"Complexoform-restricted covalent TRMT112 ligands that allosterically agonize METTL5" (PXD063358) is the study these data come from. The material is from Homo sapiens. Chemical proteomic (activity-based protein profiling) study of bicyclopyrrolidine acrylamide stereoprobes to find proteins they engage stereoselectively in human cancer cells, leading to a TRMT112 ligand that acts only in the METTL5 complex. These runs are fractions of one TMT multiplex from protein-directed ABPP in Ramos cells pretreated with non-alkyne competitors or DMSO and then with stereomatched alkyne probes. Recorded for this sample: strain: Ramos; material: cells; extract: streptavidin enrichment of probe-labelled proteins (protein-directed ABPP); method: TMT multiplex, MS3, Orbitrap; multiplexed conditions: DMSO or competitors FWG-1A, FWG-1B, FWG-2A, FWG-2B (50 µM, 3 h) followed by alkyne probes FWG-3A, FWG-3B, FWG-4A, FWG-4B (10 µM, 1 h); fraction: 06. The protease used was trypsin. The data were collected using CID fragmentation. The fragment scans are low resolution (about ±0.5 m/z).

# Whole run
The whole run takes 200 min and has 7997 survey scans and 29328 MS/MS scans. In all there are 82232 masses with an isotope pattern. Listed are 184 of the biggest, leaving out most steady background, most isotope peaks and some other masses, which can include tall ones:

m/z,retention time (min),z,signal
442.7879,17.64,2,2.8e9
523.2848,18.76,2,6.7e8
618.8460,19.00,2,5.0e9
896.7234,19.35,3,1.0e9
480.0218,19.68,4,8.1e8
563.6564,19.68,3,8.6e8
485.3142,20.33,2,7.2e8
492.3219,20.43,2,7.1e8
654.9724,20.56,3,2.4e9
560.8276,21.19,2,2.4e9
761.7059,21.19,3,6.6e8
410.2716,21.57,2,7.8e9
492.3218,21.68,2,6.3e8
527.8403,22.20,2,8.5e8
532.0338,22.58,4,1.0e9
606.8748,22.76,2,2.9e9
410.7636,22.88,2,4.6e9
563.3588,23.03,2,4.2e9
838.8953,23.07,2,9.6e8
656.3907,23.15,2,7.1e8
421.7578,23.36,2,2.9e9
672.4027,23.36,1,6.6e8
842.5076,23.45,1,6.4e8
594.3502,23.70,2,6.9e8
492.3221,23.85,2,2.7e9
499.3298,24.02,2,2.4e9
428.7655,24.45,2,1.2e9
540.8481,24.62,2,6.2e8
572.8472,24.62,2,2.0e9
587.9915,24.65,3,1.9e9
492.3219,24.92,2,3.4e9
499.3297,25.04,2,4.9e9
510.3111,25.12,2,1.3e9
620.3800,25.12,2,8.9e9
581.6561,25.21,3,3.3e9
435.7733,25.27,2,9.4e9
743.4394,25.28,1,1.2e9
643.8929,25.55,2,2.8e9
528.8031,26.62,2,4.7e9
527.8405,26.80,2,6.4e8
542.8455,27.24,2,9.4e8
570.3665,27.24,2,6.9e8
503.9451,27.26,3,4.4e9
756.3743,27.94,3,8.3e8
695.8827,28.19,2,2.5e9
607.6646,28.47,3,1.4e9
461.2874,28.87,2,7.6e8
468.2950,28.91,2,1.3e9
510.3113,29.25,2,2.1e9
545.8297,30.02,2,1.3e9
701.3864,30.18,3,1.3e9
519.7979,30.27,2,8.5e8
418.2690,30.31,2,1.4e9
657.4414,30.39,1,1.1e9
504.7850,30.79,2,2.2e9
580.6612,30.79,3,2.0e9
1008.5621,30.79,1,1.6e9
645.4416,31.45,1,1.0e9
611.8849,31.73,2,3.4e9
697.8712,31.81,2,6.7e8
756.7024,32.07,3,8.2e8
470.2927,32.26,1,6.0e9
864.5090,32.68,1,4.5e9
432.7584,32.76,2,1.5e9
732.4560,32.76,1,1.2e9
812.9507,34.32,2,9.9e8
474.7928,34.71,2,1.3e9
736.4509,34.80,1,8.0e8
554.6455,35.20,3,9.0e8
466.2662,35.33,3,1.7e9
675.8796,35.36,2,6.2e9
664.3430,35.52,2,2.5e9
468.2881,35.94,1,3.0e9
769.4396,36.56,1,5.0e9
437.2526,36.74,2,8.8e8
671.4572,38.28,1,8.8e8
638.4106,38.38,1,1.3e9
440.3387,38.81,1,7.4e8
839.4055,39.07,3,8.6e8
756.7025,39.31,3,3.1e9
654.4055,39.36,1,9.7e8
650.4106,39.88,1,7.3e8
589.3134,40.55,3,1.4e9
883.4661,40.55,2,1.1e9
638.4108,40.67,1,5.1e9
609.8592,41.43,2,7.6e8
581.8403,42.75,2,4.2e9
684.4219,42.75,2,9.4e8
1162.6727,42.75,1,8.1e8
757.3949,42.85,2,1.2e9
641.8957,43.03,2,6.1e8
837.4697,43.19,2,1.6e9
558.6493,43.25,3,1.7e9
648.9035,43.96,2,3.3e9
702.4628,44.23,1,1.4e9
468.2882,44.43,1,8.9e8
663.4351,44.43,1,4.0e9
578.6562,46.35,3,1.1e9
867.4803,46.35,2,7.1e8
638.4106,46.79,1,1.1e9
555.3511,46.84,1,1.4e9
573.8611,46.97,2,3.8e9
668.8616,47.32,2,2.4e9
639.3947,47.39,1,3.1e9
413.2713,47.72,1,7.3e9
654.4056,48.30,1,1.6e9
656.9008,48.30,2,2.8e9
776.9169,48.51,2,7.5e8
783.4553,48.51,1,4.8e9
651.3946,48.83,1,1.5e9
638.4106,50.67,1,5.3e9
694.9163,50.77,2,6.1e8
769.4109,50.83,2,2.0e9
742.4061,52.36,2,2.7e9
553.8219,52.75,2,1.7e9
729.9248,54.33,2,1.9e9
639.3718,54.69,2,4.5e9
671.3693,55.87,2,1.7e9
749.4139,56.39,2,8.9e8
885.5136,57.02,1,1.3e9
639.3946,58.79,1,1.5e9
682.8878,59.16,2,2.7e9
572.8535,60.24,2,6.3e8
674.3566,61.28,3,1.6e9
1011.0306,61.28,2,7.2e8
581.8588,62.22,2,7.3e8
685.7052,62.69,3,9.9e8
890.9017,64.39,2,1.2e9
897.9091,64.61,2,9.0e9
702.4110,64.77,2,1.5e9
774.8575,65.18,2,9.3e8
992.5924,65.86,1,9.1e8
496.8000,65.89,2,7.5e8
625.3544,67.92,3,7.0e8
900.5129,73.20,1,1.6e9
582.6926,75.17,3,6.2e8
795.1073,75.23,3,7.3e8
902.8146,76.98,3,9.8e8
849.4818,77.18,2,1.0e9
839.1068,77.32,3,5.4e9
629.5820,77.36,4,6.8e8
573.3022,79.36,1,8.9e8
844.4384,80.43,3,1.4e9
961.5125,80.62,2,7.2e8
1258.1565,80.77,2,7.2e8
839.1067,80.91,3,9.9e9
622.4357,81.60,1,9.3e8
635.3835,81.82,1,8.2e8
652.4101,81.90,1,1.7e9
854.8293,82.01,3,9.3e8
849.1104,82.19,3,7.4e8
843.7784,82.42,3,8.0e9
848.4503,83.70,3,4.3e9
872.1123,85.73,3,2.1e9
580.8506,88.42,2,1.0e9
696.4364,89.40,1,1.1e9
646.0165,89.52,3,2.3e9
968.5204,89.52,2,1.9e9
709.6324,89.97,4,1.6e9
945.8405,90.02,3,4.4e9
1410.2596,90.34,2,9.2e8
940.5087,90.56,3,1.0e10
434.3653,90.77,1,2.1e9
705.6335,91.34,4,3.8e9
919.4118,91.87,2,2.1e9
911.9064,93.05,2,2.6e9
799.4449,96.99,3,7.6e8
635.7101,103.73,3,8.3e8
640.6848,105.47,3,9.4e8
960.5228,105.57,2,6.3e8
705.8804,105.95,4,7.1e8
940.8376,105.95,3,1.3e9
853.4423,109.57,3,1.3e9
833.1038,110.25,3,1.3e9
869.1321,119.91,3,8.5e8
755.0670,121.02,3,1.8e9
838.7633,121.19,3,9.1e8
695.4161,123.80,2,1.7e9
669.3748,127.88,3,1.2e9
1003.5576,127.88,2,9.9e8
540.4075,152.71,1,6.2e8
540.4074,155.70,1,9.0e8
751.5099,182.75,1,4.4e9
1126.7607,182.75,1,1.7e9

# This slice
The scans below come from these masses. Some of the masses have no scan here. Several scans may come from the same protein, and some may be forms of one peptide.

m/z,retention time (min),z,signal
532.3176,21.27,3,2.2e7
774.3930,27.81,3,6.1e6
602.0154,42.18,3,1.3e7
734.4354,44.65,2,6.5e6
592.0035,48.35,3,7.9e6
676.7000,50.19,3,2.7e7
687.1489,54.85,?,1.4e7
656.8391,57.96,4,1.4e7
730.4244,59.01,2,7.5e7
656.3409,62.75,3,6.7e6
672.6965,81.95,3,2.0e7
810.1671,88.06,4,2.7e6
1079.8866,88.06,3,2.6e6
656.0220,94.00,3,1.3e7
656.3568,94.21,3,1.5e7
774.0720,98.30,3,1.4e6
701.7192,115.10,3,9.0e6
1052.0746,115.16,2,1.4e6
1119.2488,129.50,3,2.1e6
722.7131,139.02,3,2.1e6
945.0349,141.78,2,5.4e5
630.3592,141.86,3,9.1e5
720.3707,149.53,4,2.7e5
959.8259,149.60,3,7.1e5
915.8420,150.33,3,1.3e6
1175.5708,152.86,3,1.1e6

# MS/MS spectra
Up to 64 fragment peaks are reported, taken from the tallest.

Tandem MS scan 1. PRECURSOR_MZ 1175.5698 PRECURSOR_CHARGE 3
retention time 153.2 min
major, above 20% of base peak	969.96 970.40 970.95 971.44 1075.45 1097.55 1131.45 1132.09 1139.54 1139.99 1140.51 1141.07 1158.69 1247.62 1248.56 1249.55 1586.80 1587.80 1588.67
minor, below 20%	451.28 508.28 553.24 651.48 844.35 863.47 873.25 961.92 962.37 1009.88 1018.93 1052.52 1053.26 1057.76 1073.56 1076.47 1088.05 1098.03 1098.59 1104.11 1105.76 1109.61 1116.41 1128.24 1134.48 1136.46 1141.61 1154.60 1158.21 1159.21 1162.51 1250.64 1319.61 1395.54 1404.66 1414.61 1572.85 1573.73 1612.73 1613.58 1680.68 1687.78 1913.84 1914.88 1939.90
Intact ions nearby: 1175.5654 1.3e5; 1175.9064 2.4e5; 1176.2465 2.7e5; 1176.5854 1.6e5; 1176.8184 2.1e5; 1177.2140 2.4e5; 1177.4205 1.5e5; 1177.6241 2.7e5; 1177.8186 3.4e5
Best candidate: [+304.2071]-TFFGDDFIPNDILIGC[+57.0215]EEEEQENGK[+304.2071]
Confidence in the match: 90%
Lower-ranked matches: none found
Explained peaks:
y1: 451.28
y2: 508.28
y9: 1395.54
y11: 1612.73
y12²⁺: 863.47
y17²⁺: 1139.99
b2: 553.24
b7: 1134.48
b8: 1247.62
y8-H2O: 1248.56
b7-H2O: 1116.41
y8-H2O isotope: 1249.55

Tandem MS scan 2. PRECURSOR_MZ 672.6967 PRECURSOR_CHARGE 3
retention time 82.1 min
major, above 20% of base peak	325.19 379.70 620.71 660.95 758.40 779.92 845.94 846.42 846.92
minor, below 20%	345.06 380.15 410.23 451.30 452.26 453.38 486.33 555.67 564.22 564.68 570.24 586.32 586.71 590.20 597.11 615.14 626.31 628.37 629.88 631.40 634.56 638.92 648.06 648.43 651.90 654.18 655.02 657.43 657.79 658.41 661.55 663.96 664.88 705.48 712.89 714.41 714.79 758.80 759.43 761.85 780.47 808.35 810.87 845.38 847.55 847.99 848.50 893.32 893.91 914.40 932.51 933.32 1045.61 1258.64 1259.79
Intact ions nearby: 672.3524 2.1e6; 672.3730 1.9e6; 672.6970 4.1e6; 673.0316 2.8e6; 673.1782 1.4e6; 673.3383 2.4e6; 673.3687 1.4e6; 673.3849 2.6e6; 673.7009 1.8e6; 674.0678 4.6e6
Best candidate: unassigned

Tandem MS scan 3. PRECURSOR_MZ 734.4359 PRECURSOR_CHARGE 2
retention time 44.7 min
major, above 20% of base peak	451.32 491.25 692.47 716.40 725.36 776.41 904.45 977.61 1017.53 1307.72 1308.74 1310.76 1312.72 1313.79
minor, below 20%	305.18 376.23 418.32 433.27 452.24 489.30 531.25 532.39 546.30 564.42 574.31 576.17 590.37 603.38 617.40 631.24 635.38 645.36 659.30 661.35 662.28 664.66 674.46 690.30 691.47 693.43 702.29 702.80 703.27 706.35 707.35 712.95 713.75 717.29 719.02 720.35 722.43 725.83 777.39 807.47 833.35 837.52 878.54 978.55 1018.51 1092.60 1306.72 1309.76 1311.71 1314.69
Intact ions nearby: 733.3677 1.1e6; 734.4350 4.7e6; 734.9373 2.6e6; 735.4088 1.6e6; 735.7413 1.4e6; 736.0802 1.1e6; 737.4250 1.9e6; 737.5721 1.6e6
Best candidate: [+304.2071]-ENLDQLK[+304.2071]
Confidence in the match: 30%
Lower-ranked matches: [+304.2071]-QEVDQLK[+304.2071] (25%); something else (45%)
Different peptides fit this precursor.
Explained peaks for the leading candidate:
y1: 451.32
y2: 564.42
y3: 692.47
y4: 807.47
b3: 661.35
b4: 776.41
b5: 904.45
b6: 1017.53
y1-H2O: 433.27
y2-H2O: 546.30
y3-H2O: 674.46
b2-NH3: 531.25
prec-H2O²⁺: 725.36
y1 isotope: 452.24
b3 isotope: 662.28
y3 isotope: 693.43
b4 isotope: 777.39
b6 isotope: 1018.51

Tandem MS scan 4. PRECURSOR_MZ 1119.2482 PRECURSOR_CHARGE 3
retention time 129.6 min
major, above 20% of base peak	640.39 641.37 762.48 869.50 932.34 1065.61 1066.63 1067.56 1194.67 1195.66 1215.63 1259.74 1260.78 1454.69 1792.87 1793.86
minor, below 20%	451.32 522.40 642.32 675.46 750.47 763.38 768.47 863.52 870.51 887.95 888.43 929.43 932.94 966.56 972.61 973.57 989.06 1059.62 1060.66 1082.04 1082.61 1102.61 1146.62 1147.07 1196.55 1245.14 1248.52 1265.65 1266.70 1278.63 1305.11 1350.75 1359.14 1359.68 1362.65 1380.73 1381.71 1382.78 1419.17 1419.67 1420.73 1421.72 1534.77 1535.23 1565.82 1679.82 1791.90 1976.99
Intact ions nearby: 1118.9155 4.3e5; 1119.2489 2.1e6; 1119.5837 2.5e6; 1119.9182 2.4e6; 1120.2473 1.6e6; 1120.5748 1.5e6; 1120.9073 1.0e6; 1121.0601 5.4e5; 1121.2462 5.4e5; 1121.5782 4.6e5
Best candidate: [+304.2071]-EIQSPLSSIC[+57.0215]DGSIALDAEPVTQPASLPR
Confidence in the match: 99%
Lower-ranked matches: none found
Explained peaks:
y6: 640.39
y7: 768.47
y8: 869.50
y10: 1065.61
y11: 1194.67
y12: 1265.65
y13: 1380.73
b3: 675.46
b4: 762.48
b6: 972.61
b7: 1059.62
b8: 1146.62
b9: 1259.74
b10: 1419.67
b11: 1534.77
b14: 1791.90
b15²⁺: 932.34
b18²⁺: 1082.04
y7-H2O: 750.47
y13-H2O: 1362.65
y6 isotope: 641.37
b4 isotope: 763.38
y8 isotope: 870.51
b6 isotope: 973.57
b9 isotope: 1260.78
y12 isotope: 1266.70
b10 isotope: 1420.73

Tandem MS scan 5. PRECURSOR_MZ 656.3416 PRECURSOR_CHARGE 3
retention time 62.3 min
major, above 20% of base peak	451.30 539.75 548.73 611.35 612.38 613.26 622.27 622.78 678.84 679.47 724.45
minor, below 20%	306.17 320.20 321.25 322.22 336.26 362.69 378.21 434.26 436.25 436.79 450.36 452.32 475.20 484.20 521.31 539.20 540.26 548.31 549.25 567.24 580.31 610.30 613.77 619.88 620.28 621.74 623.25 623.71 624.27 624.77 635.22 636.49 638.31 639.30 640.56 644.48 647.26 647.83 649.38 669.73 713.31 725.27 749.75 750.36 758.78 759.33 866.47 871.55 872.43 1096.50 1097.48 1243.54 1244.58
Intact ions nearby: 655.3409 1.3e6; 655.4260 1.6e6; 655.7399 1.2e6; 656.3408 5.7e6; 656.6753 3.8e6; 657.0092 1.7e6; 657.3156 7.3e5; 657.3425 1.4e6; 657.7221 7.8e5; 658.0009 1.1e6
Best candidate: [+304.2071]-ESPTM[+15.9949]TEFLC[+57.0215]K[+304.2071]
Confidence in the match: 99%
Lower-ranked matches: none found
Explained peaks:
y1: 451.30
y2: 611.35
y2²⁺: 306.17
y3: 724.45
y3²⁺: 362.69
y4: 871.55
y4²⁺: 436.25
b2: 521.31
b5: 866.47
b6²⁺: 484.20
b7: 1096.50
b7²⁺: 548.73
b8: 1243.54
b8²⁺: 622.27
b9²⁺: 678.84
b6-H2O²⁺: 475.20
b7-H2O²⁺: 539.75
b8-H2O²⁺: 613.26
y1 isotope: 452.32
y2 isotope: 612.38
y3 isotope: 725.27
y4 isotope: 872.43
b7 isotope: 1097.48
b8 isotope: 1244.58

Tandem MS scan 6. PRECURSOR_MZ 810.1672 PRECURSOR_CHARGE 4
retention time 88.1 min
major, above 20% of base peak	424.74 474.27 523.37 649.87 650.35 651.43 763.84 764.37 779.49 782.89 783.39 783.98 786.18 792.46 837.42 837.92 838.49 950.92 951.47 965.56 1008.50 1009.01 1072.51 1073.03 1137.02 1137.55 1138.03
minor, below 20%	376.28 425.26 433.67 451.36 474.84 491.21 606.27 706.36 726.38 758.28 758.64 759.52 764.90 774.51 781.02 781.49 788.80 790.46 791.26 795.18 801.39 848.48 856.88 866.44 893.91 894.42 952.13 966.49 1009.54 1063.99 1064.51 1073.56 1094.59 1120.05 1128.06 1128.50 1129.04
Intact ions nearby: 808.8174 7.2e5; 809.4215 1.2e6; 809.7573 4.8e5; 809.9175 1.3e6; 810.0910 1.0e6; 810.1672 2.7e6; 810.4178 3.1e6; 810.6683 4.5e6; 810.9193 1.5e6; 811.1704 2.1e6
Best candidate: [+304.2071]-AFQQSVEQDNLFDISTEEGSTK[+304.2071]R
Confidence in the match: 99%
Lower-ranked matches: none found
Explained peaks:
y9²⁺: 649.87
y11²⁺: 763.84
y12²⁺: 837.92
y13²⁺: 894.42
y15²⁺: 1008.50
y16²⁺: 1073.03
y17²⁺: 1137.55
b1: 376.28
b2: 523.37
b4: 779.49
b5: 866.44
b6: 965.56
b7: 1094.59
b11²⁺: 782.89
b17²⁺: 1129.04
b5-H2O: 848.48
b6 isotope: 966.49

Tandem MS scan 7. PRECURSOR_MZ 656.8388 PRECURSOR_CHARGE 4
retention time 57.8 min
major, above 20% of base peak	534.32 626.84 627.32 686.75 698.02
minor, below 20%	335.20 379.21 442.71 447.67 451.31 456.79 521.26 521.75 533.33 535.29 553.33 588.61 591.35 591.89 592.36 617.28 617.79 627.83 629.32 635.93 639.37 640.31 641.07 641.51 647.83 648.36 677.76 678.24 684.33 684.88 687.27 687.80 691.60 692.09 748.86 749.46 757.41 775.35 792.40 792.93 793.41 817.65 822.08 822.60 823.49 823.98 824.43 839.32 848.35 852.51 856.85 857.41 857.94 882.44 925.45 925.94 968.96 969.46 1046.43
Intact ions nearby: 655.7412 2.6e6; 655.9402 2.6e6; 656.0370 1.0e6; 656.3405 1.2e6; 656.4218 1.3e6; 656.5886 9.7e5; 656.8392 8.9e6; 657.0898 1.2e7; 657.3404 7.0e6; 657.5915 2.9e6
Best candidate: [+304.2071]-GGDGPSHESEDFPRPLVTLPGR
Confidence in the match: 99%
Lower-ranked matches: none found
Explained peaks:
y8: 852.51
y11²⁺: 626.84
y14²⁺: 792.40
y15²⁺: 857.41
y19³⁺: 698.02
b3: 534.32
b4: 591.35
b6: 775.35
b11²⁺: 686.75
b6-H2O: 757.41
y16³⁺ or y11-H2O²⁺: 617.79
b3 isotope: 535.29

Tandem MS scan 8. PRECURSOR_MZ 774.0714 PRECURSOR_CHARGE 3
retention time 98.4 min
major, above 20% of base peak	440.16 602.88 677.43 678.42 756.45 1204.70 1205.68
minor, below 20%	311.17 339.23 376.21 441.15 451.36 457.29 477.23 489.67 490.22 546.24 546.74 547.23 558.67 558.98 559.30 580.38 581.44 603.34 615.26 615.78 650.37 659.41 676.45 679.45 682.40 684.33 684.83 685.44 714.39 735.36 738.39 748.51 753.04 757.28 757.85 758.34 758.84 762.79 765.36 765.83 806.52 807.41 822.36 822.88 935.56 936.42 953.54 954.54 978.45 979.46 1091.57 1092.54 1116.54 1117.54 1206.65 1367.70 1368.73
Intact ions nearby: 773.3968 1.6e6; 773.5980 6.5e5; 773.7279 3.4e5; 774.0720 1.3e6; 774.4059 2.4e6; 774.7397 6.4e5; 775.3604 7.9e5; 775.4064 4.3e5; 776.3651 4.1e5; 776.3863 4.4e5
Best candidate: [+304.2071]-MIDAGDALIYM[+15.9949]EPEK[+304.2071]
Confidence in the match: 99%
Lower-ranked matches: none found
Explained peaks:
y1: 451.36
y2: 580.38
y3: 677.43
y3²⁺: 339.23
y4: 806.52
y5: 953.54
y5²⁺: 477.23
y6: 1116.54
y6²⁺: 558.98
y7²⁺: 615.26
b4: 735.36
b7: 978.45
b7²⁺: 489.67
b8: 1091.57
b8²⁺: 546.24
b9: 1204.70
b9²⁺: 602.88
b10: 1367.70
b10²⁺: 684.83
b11²⁺: 758.34
b12²⁺: 822.88
y3-H2O: 659.41
y3 isotope: 678.42
y4 isotope: 807.41
y5 isotope: 954.54
b7 isotope: 979.46
b8 isotope: 1092.54
y6 isotope: 1117.54
b9 isotope: 1205.68
b10 isotope: 1368.73

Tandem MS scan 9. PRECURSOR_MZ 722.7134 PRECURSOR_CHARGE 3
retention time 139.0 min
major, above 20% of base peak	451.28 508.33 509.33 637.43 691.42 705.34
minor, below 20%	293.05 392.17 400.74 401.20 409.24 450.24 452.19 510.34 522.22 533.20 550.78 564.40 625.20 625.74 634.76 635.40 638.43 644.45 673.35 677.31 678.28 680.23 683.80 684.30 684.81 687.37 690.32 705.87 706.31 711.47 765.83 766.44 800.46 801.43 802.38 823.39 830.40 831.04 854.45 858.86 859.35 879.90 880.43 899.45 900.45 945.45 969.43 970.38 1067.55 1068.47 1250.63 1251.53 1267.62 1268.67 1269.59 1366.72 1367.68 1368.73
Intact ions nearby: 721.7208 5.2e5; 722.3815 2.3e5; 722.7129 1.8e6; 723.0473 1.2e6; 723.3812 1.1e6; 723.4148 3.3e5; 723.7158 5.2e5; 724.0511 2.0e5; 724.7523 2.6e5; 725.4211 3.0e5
Best candidate: NYLDAIYDVTVVYEGK[+304.2071]
Confidence in the match: 99%
Lower-ranked matches: none found
Explained peaks:
y1: 451.28
y2: 508.33
y3: 637.43
y4: 800.46
y4²⁺: 400.74
y5: 899.45
y5²⁺: 450.24
y12²⁺: 831.04
b6: 690.32
b9: 1067.55
b11: 1267.62
b12: 1366.72
b12²⁺: 684.30
b13²⁺: 765.83
b6-NH3: 673.35
b11-NH3: 1250.63
y1 isotope: 452.19
y2 isotope: 509.33
y3 isotope: 638.43
b11-NH3 isotope: 1251.53

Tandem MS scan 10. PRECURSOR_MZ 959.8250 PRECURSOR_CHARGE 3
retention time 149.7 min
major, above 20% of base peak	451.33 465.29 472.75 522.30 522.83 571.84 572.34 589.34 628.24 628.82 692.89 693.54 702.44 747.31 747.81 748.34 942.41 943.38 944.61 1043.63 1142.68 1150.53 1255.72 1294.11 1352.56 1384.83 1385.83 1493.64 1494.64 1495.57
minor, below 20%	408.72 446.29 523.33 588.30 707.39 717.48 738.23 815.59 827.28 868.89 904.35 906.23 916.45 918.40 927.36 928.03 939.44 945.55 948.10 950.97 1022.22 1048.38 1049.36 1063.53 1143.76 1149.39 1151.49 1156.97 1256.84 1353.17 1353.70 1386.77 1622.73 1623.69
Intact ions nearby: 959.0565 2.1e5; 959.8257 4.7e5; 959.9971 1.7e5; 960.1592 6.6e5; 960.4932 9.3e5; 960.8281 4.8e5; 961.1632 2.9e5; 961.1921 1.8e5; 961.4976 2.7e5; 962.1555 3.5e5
Best candidate: [+304.2071]-AGVGLLEVVLEPDMSC[+57.0215]GEEAATAVR
Confidence in the match: 99%
Lower-ranked matches: none found
Explained peaks:
y4: 446.29
y6: 588.30
y7: 717.48
y10: 1063.53
y11: 1150.53
y14: 1493.64
y14²⁺: 747.81
y15: 1622.73
y17²⁺: 918.40
b4: 589.34
b5: 702.44
b6: 815.59
b7: 944.61
b7²⁺: 472.75
b8: 1043.63
b8²⁺: 522.30
b9: 1142.68
b9²⁺: 571.84
b10: 1255.72
b11: 1384.83
b11²⁺: 692.89
b24²⁺: 1352.56
b7 isotope: 945.55
b9 isotope: 1143.76
y11 isotope: 1151.49
b10 isotope: 1256.84
b11 isotope: 1385.83
y14 isotope: 1494.64
y15 isotope: 1623.69

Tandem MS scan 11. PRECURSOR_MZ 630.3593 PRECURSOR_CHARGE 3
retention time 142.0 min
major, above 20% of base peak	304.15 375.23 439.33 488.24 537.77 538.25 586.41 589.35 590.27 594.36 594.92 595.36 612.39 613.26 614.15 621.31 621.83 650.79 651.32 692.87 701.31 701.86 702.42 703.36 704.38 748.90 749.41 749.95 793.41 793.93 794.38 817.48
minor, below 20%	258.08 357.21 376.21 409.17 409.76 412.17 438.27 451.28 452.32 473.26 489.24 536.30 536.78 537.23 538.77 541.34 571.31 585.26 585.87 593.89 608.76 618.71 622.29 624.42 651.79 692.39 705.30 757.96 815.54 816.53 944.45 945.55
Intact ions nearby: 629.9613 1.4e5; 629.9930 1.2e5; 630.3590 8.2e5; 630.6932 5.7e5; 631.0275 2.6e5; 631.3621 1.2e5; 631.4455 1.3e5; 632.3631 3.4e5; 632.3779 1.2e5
Best candidate: [+304.2071]-AQAELQELLTIAER
Confidence in the match: 99%
Lower-ranked matches: none found
Explained peaks:
y2: 304.15
y3: 375.23
y4: 488.24
y5: 589.35
y6: 702.42
y7: 815.54
y8: 944.45
y9²⁺: 536.78
b4: 704.38
b5: 817.48
b6: 945.55
b7²⁺: 537.77
b8²⁺: 594.36
b9²⁺: 651.32
b10²⁺: 701.31
b12²⁺: 793.41
y3-H2O: 357.21
y5-H2O: 571.31
b10-H2O²⁺: 692.39
y8²⁺ or b6²⁺: 473.26
prec-H2O³⁺: 624.42
y4 isotope: 489.24
y5 isotope: 590.27
y6 isotope: 703.36
b4 isotope: 705.30
y7 isotope: 816.53

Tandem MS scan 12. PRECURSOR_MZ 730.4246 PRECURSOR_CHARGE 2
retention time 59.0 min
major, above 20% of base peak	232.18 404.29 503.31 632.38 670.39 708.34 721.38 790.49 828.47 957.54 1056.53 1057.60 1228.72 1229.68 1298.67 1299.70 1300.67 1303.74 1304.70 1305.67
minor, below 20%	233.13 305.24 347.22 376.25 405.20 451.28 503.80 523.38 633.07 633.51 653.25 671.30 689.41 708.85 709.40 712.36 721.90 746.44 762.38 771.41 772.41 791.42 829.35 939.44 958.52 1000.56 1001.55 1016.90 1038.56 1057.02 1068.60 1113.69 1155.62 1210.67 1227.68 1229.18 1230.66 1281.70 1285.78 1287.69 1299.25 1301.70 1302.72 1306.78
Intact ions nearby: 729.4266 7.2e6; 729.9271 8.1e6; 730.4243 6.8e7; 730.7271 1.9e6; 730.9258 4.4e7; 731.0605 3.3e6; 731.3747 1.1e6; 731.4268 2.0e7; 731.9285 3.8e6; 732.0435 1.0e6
Best candidate: [+304.2071]-VVEGTPLIDGR
Confidence in the match: 99%
Lower-ranked matches: none found
Explained peaks:
y2: 232.18
y3: 347.22
y6: 670.39
y7: 771.41
y8: 828.47
y9: 957.54
y10: 1056.53
b1: 404.29
b2: 503.31
b3: 632.38
b4: 689.41
b5: 790.49
b7: 1000.56
b8: 1113.69
b9: 1228.72
b10: 1285.78
y9-H2O: 939.44
y10-H2O: 1038.56
b5-H2O: 772.41
b9-H2O: 1210.67
a1: 376.25
a5: 762.38
prec-H2O²⁺: 721.38
b1 isotope: 405.20
y6 isotope: 671.30
b5 isotope: 791.42
y8 isotope: 829.35
y9 isotope: 958.52
b7 isotope: 1001.55

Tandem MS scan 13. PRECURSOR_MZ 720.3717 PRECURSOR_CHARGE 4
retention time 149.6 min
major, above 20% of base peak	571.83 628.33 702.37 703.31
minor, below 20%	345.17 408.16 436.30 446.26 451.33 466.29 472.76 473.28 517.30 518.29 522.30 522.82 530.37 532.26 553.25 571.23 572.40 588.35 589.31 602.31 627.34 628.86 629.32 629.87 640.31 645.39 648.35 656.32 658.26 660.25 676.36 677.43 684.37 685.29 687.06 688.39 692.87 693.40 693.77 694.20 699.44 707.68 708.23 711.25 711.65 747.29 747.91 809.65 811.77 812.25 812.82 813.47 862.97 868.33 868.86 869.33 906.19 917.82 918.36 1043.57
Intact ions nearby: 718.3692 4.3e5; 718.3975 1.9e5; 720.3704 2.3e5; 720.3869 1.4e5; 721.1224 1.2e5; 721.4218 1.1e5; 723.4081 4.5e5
Best candidate: [+304.2071]-AGVGLLEVVLEPDMSC[+57.0215]GEEAATAVR as its M+1 isotope
Confidence in the match: 90%
Lower-ranked matches: none found
Explained peaks:
y3: 345.17
y4: 446.26
y5: 517.30
y6: 588.35
y14²⁺: 747.29
y15²⁺: 812.25
y16²⁺: 868.33
b5: 702.37
b7²⁺: 472.76
b8: 1043.57
b8²⁺: 522.30
b9²⁺: 571.83
b11²⁺: 692.87
b5-H2O: 684.37
b5 isotope: 703.31

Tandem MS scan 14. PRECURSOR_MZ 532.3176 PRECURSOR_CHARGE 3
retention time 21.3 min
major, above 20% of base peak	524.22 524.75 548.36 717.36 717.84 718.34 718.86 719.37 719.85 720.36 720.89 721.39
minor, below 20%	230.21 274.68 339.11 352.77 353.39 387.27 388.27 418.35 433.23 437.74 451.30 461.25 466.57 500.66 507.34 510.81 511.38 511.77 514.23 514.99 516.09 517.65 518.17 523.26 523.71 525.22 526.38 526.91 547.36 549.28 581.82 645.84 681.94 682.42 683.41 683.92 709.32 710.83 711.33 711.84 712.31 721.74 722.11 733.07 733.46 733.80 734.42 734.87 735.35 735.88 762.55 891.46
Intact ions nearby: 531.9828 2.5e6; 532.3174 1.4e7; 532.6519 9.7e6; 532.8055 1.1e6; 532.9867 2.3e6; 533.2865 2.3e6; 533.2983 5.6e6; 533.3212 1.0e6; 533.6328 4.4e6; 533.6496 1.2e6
Best candidate: [+304.2071]-LENTERPK[+304.2071]
Confidence in the match: 90%
Lower-ranked matches: none found
Explained peaks:
y1: 451.30
y2: 548.36
y3²⁺: 352.77
b1: 418.35
b2: 547.36
b4: 762.55
b5: 891.46
b6²⁺: 524.22
prec-H2O³⁺: 526.38
y2 isotope: 549.28

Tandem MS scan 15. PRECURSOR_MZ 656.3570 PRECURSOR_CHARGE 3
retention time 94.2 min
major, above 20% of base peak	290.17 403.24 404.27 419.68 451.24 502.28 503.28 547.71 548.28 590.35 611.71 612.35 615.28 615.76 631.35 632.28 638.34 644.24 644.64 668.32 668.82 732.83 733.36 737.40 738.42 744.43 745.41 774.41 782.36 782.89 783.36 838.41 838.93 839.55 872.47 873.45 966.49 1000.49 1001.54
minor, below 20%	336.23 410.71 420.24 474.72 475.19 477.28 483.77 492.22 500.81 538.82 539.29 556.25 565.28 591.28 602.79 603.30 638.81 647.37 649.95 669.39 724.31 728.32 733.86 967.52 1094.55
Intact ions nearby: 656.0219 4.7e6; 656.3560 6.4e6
Best candidate: [+304.2071]-GDLFTQQQLEVLDR as its M+1 isotope
Confidence in the match: 99%
Lower-ranked matches: none found
Explained peaks:
y2: 290.17
y3: 403.24
y4: 502.28
y5: 631.35
y6: 744.43
y7: 872.47
y8: 1000.49
y8²⁺: 500.81
y9²⁺: 565.28
y10²⁺: 615.28
b2: 477.28
b3: 590.35
b4: 737.40
b5: 838.41
b6: 966.49
b7: 1094.55
b7²⁺: 547.71
b8²⁺: 611.71
b9²⁺: 668.82
b10²⁺: 733.36
b11²⁺: 782.89
b12²⁺: 838.93
b7-H2O²⁺: 538.82
b8-H2O²⁺: 602.79
y3 isotope: 404.27
y4 isotope: 503.28
b3 isotope: 591.28
y5 isotope: 632.28
b4 isotope: 738.42
y7 isotope: 873.45
b6 isotope: 967.52

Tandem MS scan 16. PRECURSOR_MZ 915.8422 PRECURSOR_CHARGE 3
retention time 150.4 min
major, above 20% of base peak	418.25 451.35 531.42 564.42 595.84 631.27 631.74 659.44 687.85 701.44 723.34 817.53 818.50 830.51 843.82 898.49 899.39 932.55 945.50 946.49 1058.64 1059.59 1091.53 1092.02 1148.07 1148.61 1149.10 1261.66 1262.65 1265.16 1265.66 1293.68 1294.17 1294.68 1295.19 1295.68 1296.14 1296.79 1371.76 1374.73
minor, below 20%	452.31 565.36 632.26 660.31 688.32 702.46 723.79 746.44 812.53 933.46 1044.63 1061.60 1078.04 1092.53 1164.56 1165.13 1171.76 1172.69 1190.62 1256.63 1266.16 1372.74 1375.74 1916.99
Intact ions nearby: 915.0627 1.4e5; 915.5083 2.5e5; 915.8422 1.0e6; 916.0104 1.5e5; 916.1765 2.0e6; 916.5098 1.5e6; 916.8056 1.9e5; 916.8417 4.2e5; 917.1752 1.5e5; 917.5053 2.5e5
Best candidate: [+304.2071]-LLQSADEEAIAELLDEHLK[+304.2071]
Confidence in the match: 99%
Lower-ranked matches: none found
Explained peaks:
y1: 451.35
y2: 564.42
y3: 701.44
y4: 830.51
y5: 945.50
y6: 1058.64
y7: 1171.76
y9: 1371.76
y18²⁺: 1164.56
b1: 418.25
b2: 531.42
b3: 659.44
b4: 746.44
b5: 817.53
b6: 932.55
b7: 1061.60
b8: 1190.62
b8²⁺: 595.84
b9: 1261.66
b9²⁺: 631.27
b10: 1374.73
b10²⁺: 687.85
b11²⁺: 723.34
b17²⁺: 1092.02
b18²⁺: 1148.07
y4-H2O: 812.53
y13-H2O²⁺: 898.49
y1 isotope: 452.31
y2 isotope: 565.36
b3 isotope: 660.31
y3 isotope: 702.46
b6 isotope: 933.46
y5 isotope: 946.49
y6 isotope: 1059.59
b9 isotope: 1262.65
y9 isotope: 1372.74
b10 isotope: 1375.74

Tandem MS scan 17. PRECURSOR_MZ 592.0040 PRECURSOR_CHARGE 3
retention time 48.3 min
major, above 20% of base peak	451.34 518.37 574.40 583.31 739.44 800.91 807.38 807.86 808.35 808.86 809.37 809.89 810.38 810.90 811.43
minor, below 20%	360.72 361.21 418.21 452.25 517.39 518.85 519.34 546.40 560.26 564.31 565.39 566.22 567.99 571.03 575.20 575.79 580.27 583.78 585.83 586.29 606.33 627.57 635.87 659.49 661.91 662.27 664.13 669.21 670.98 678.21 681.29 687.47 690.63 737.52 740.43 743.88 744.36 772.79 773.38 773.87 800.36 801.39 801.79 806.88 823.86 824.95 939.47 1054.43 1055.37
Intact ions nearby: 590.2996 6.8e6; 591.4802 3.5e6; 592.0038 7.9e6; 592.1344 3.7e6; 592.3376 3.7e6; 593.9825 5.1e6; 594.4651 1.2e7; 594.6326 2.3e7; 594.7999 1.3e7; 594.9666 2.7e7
Best candidate: [+304.2071]-FASEAEDK[+304.2071]IR
Confidence in the match: 99%
Lower-ranked matches: none found
Explained peaks:
y6²⁺: 518.37
y7²⁺: 583.31
y9²⁺: 662.27
b4: 739.44
b5: 810.38
b6: 939.47
b7: 1054.43
b8²⁺: 743.88
b9²⁺: 800.91
y8³⁺ or y4²⁺: 418.21
prec-H2O³⁺: 586.29
b4 isotope: 740.43
b7 isotope: 1055.37

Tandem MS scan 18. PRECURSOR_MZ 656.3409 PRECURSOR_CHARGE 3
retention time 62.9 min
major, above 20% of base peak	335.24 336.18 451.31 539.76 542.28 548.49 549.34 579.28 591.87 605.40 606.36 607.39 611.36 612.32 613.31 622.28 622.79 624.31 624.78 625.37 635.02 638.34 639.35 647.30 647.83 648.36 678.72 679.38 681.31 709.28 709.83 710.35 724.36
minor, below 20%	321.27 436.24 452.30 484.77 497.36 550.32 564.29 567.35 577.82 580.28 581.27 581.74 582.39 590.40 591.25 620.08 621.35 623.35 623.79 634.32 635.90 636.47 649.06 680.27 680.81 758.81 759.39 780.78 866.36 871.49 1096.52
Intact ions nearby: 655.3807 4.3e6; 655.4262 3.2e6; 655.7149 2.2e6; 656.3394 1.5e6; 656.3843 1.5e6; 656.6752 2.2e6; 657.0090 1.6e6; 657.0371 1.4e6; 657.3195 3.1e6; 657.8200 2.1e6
The same precursor as scan 5. Recurring here: that scan's b5, b7, b8²⁺, b9²⁺, y1, y2, y3 and y4.
Best candidate: [+304.2071]-ESPTM[+15.9949]TEFLC[+57.0215]K[+304.2071]
Confidence in the match: 99%
Lower-ranked matches: none found
Explained peaks:
y1: 451.31
y2: 611.36
y3: 724.36
y4: 871.49
y7²⁺: 624.78
b5: 866.36
b7: 1096.52
b8²⁺: 622.28
b9²⁺: 678.72
b7-H2O²⁺: 539.76
a3: 590.40
y1 isotope: 452.30
y2 isotope: 612.32

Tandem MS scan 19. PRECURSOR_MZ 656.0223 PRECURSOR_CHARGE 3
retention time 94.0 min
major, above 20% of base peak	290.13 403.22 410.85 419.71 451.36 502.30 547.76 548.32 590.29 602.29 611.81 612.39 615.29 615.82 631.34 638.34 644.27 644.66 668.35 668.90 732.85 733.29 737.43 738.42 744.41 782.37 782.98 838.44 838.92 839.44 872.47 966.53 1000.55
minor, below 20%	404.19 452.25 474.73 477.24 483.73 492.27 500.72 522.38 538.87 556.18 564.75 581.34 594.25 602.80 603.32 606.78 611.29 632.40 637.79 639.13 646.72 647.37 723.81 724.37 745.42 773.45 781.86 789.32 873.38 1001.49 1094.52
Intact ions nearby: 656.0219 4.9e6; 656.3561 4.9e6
Best candidate: [+304.2071]-GDLFTQQQLEVLDR
Confidence in the match: 99%
Lower-ranked matches: none found
Explained peaks:
y2: 290.13
y3: 403.22
y4: 502.30
y5: 631.34
y6: 744.41
y7: 872.47
y8: 1000.55
y8²⁺: 500.72
y9²⁺: 564.75
y10²⁺: 615.29
b2: 477.24
b3: 590.29
b4: 737.43
b5: 838.44
b6: 966.53
b7: 1094.52
b7²⁺: 547.76
b8²⁺: 611.81
b9²⁺: 668.35
b10²⁺: 732.85
b11²⁺: 782.37
b12²⁺: 838.92
b7-H2O²⁺: 538.87
b8-H2O²⁺: 602.80
b11-H2O²⁺: 773.45
y3 isotope: 404.19
y5 isotope: 632.40
b4 isotope: 738.42
y7 isotope: 873.38
y8 isotope: 1001.49

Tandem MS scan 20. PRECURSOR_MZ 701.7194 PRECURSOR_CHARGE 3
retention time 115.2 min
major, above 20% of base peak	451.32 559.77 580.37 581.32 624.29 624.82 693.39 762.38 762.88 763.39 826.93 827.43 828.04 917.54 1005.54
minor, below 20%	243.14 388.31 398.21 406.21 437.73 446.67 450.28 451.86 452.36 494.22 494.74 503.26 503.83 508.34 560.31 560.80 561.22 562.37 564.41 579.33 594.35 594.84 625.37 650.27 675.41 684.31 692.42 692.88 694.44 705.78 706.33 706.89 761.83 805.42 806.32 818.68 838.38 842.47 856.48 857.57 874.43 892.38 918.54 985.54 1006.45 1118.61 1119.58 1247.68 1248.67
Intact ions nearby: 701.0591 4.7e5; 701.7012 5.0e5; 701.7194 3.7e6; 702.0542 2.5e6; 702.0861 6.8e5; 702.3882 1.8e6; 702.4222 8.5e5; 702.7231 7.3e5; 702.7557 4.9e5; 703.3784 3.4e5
Best candidate: [+304.2071]-ENEQSLLEYLEK[+304.2071]
Confidence in the match: 99%
Lower-ranked matches: none found
Explained peaks:
y1: 451.32
y2: 580.37
y3: 693.39
y4: 856.48
y5: 985.54
b4: 805.42
b5: 892.38
b6: 1005.54
b6²⁺: 503.26
b7: 1118.61
b7²⁺: 559.77
b8: 1247.68
b8²⁺: 624.29
b9²⁺: 706.33
b10²⁺: 762.88
y2-H2O: 562.37
y3-H2O: 675.41
b5-H2O: 874.43
b6-H2O²⁺: 494.22
a1: 406.21
y2 isotope: 581.32
y3 isotope: 694.44
b4 isotope: 806.32
y4 isotope: 857.57
b6 isotope: 1006.45
b7 isotope: 1119.58
b8 isotope: 1248.67

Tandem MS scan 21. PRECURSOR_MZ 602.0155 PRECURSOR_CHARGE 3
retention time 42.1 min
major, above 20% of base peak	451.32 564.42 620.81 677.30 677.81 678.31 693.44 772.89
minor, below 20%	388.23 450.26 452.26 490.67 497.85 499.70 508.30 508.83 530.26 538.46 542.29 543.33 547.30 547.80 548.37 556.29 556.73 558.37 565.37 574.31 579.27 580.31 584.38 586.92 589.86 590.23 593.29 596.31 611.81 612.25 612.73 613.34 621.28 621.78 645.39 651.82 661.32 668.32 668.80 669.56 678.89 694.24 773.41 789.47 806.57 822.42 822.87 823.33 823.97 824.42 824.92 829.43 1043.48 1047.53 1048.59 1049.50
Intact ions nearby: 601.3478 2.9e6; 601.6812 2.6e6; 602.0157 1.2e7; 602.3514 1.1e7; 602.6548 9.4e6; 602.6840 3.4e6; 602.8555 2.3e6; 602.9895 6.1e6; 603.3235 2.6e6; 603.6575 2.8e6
Best candidate: YK[+304.2071]DGTELELK[+304.2071]
Confidence in the match: 99%
Lower-ranked matches: none found
Explained peaks:
y1: 451.32
y2: 564.42
y3: 693.44
y4: 806.57
b6²⁺: 499.70
b7²⁺: 556.29
b8²⁺: 620.81
b9²⁺: 677.30
y4-NH3: 789.47
b8-H2O²⁺: 611.81
y1 isotope: 452.26
y2 isotope: 565.37

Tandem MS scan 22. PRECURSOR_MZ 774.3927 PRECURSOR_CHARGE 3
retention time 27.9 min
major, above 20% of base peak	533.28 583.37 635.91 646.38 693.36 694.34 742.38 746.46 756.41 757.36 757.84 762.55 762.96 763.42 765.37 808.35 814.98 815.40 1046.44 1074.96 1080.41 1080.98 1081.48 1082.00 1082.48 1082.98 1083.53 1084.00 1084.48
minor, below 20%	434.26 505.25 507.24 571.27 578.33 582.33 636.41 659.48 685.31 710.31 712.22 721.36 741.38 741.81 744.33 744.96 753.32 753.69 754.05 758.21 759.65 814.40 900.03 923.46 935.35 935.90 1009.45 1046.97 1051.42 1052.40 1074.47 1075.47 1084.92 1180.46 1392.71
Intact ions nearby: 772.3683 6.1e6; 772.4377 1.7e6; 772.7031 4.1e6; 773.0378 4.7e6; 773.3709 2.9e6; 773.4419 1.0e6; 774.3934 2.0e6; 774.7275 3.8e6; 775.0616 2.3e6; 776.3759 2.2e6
Best candidate: [+304.2071]-FK[+304.2071]EQEQDDSTVAC[+57.0215]R
Confidence in the match: 99%
Lower-ranked matches: none found
Explained peaks:
y4: 505.25
y6: 693.36
y7: 808.35
y8: 923.46
y9: 1051.42
y10: 1180.46
y13²⁺: 935.90
b3²⁺: 507.24
b4²⁺: 571.27
b5²⁺: 635.91
b7²⁺: 757.36
b8²⁺: 814.98
b13²⁺: 1074.47
b10-H2O²⁺: 900.03
y6 isotope: 694.34
y9 isotope: 1052.40

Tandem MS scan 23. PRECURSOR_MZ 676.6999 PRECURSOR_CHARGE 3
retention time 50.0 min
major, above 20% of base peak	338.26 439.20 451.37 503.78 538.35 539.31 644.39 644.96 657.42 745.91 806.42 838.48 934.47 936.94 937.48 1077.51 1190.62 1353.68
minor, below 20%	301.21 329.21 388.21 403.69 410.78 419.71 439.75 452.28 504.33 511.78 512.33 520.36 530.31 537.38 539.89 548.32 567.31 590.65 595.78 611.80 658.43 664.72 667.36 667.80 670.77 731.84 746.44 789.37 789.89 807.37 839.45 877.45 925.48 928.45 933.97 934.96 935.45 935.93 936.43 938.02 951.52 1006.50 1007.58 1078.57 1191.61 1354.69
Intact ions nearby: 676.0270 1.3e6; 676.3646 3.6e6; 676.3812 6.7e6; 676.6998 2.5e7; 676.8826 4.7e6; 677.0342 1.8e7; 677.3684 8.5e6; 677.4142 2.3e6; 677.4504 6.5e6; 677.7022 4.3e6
Best candidate: [+304.2071]-SSFSHRANRDDK[+304.2071]
Confidence in the match: 65%
Lower-ranked matches: something else (35%)
Explained peaks:
y1: 451.37
y5: 951.52
y6²⁺: 511.78
b6: 1006.50
b6²⁺: 503.78
b7: 1077.51
b10²⁺: 731.84
b11²⁺: 789.37
y2-H2O: 548.32
y5-NH3: 934.47
b7-H2O²⁺: 530.31
prec-H2O³⁺: 670.77
y1 isotope: 452.28
b6 isotope: 1007.58
b7 isotope: 1078.57

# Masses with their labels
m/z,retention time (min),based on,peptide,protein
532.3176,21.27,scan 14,[+304.2071]-LENTERPK[+304.2071],WDCP
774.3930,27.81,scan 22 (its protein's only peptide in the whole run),[+304.2071]-FK[+304.2071]EQEQDDSTVAC[+57.0215]R,KDM3B (rests on one peptide)
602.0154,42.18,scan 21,YK[+304.2071]DGTELELK[+304.2071],LBR
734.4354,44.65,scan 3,[+304.2071]-ENLDQLK[+304.2071] (only a guess),-
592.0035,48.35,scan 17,[+304.2071]-FASEAEDK[+304.2071]IR,LARS1
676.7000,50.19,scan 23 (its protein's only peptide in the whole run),[+304.2071]-SSFSHRANRDDK[+304.2071] (uncertain),"GARIN4, if the peptide is right (rests on one peptide)"
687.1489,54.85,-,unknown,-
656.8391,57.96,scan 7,[+304.2071]-GGDGPSHESEDFPRPLVTLPGR,SF1 (or a close relative)
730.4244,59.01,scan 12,[+304.2071]-VVEGTPLIDGR,LBR
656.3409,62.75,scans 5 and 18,[+304.2071]-ESPTM[+15.9949]TEFLC[+57.0215]K[+304.2071],AGPAT5
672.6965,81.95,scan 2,unknown,-
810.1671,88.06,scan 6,[+304.2071]-AFQQSVEQDNLFDISTEEGSTK[+304.2071]R,PDCD11
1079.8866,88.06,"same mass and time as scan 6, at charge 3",[+304.2071]-AFQQSVEQDNLFDISTEEGSTK[+304.2071]R,PDCD11
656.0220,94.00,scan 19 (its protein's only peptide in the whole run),[+304.2071]-GDLFTQQQLEVLDR,PAX5 (rests on one peptide)
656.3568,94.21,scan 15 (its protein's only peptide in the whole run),[+304.2071]-GDLFTQQQLEVLDR as its M+1 isotope,PAX5 (rests on one peptide)
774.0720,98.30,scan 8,[+304.2071]-MIDAGDALIYM[+15.9949]EPEK[+304.2071],LARS1
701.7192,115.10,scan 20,[+304.2071]-ENEQSLLEYLEK[+304.2071],MSH6
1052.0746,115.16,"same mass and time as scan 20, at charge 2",[+304.2071]-ENEQSLLEYLEK[+304.2071],MSH6
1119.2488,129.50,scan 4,[+304.2071]-EIQSPLSSIC[+57.0215]DGSIALDAEPVTQPASLPR,WDCP
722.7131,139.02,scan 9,NYLDAIYDVTVVYEGK[+304.2071],AGPAT5
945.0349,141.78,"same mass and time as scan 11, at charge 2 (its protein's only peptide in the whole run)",[+304.2071]-AQAELQELLTIAER,KDM5C (rests on one peptide)
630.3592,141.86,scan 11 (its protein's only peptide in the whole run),[+304.2071]-AQAELQELLTIAER,KDM5C (rests on one peptide)
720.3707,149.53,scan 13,[+304.2071]-AGVGLLEVVLEPDMSC[+57.0215]GEEAATAVR as its M+1 isotope,GATB
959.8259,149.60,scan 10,[+304.2071]-AGVGLLEVVLEPDMSC[+57.0215]GEEAATAVR,GATB
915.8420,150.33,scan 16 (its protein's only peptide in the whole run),[+304.2071]-LLQSADEEAIAELLDEHLK[+304.2071],MTRF1 (rests on one peptide)
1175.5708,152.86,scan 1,[+304.2071]-TFFGDDFIPNDILIGC[+57.0215]EEEEQENGK[+304.2071],MSH6

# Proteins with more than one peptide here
- Scans 1 and 20: 2 peptides of DNA mismatch repair protein Msh6 (MSH6, P52701). These scans cover residues 946-957 and 1102-1126 of its 1360 residues.
- Scans 4 and 14: 2 peptides of WD repeat and coiled-coil-containing protein (WDCP, Q9H6R7). These scans cover residues 382-389 and 498-526 of its 721 residues.
- Scans 5, 9 and 18: 2 peptides of 1-acyl-sn-glycerol-3-phosphate acyltransferase epsilon (AGPAT5, Q9NUQ2). These scans cover residues 220-235 and 243-253 of its 364 residues.
- Scans 8 and 17: 2 peptides of Leucine--tRNA ligase, cytoplasmic (LARS1, Q9P2J5). These scans cover residues 498-512 and 1040-1049 of its 1176 residues.
- Scans 12 and 21: 2 peptides of Delta(14)-sterol reductase LBR (LBR, Q14739). These scans cover residues 41-50 and 280-290 of its 615 residues.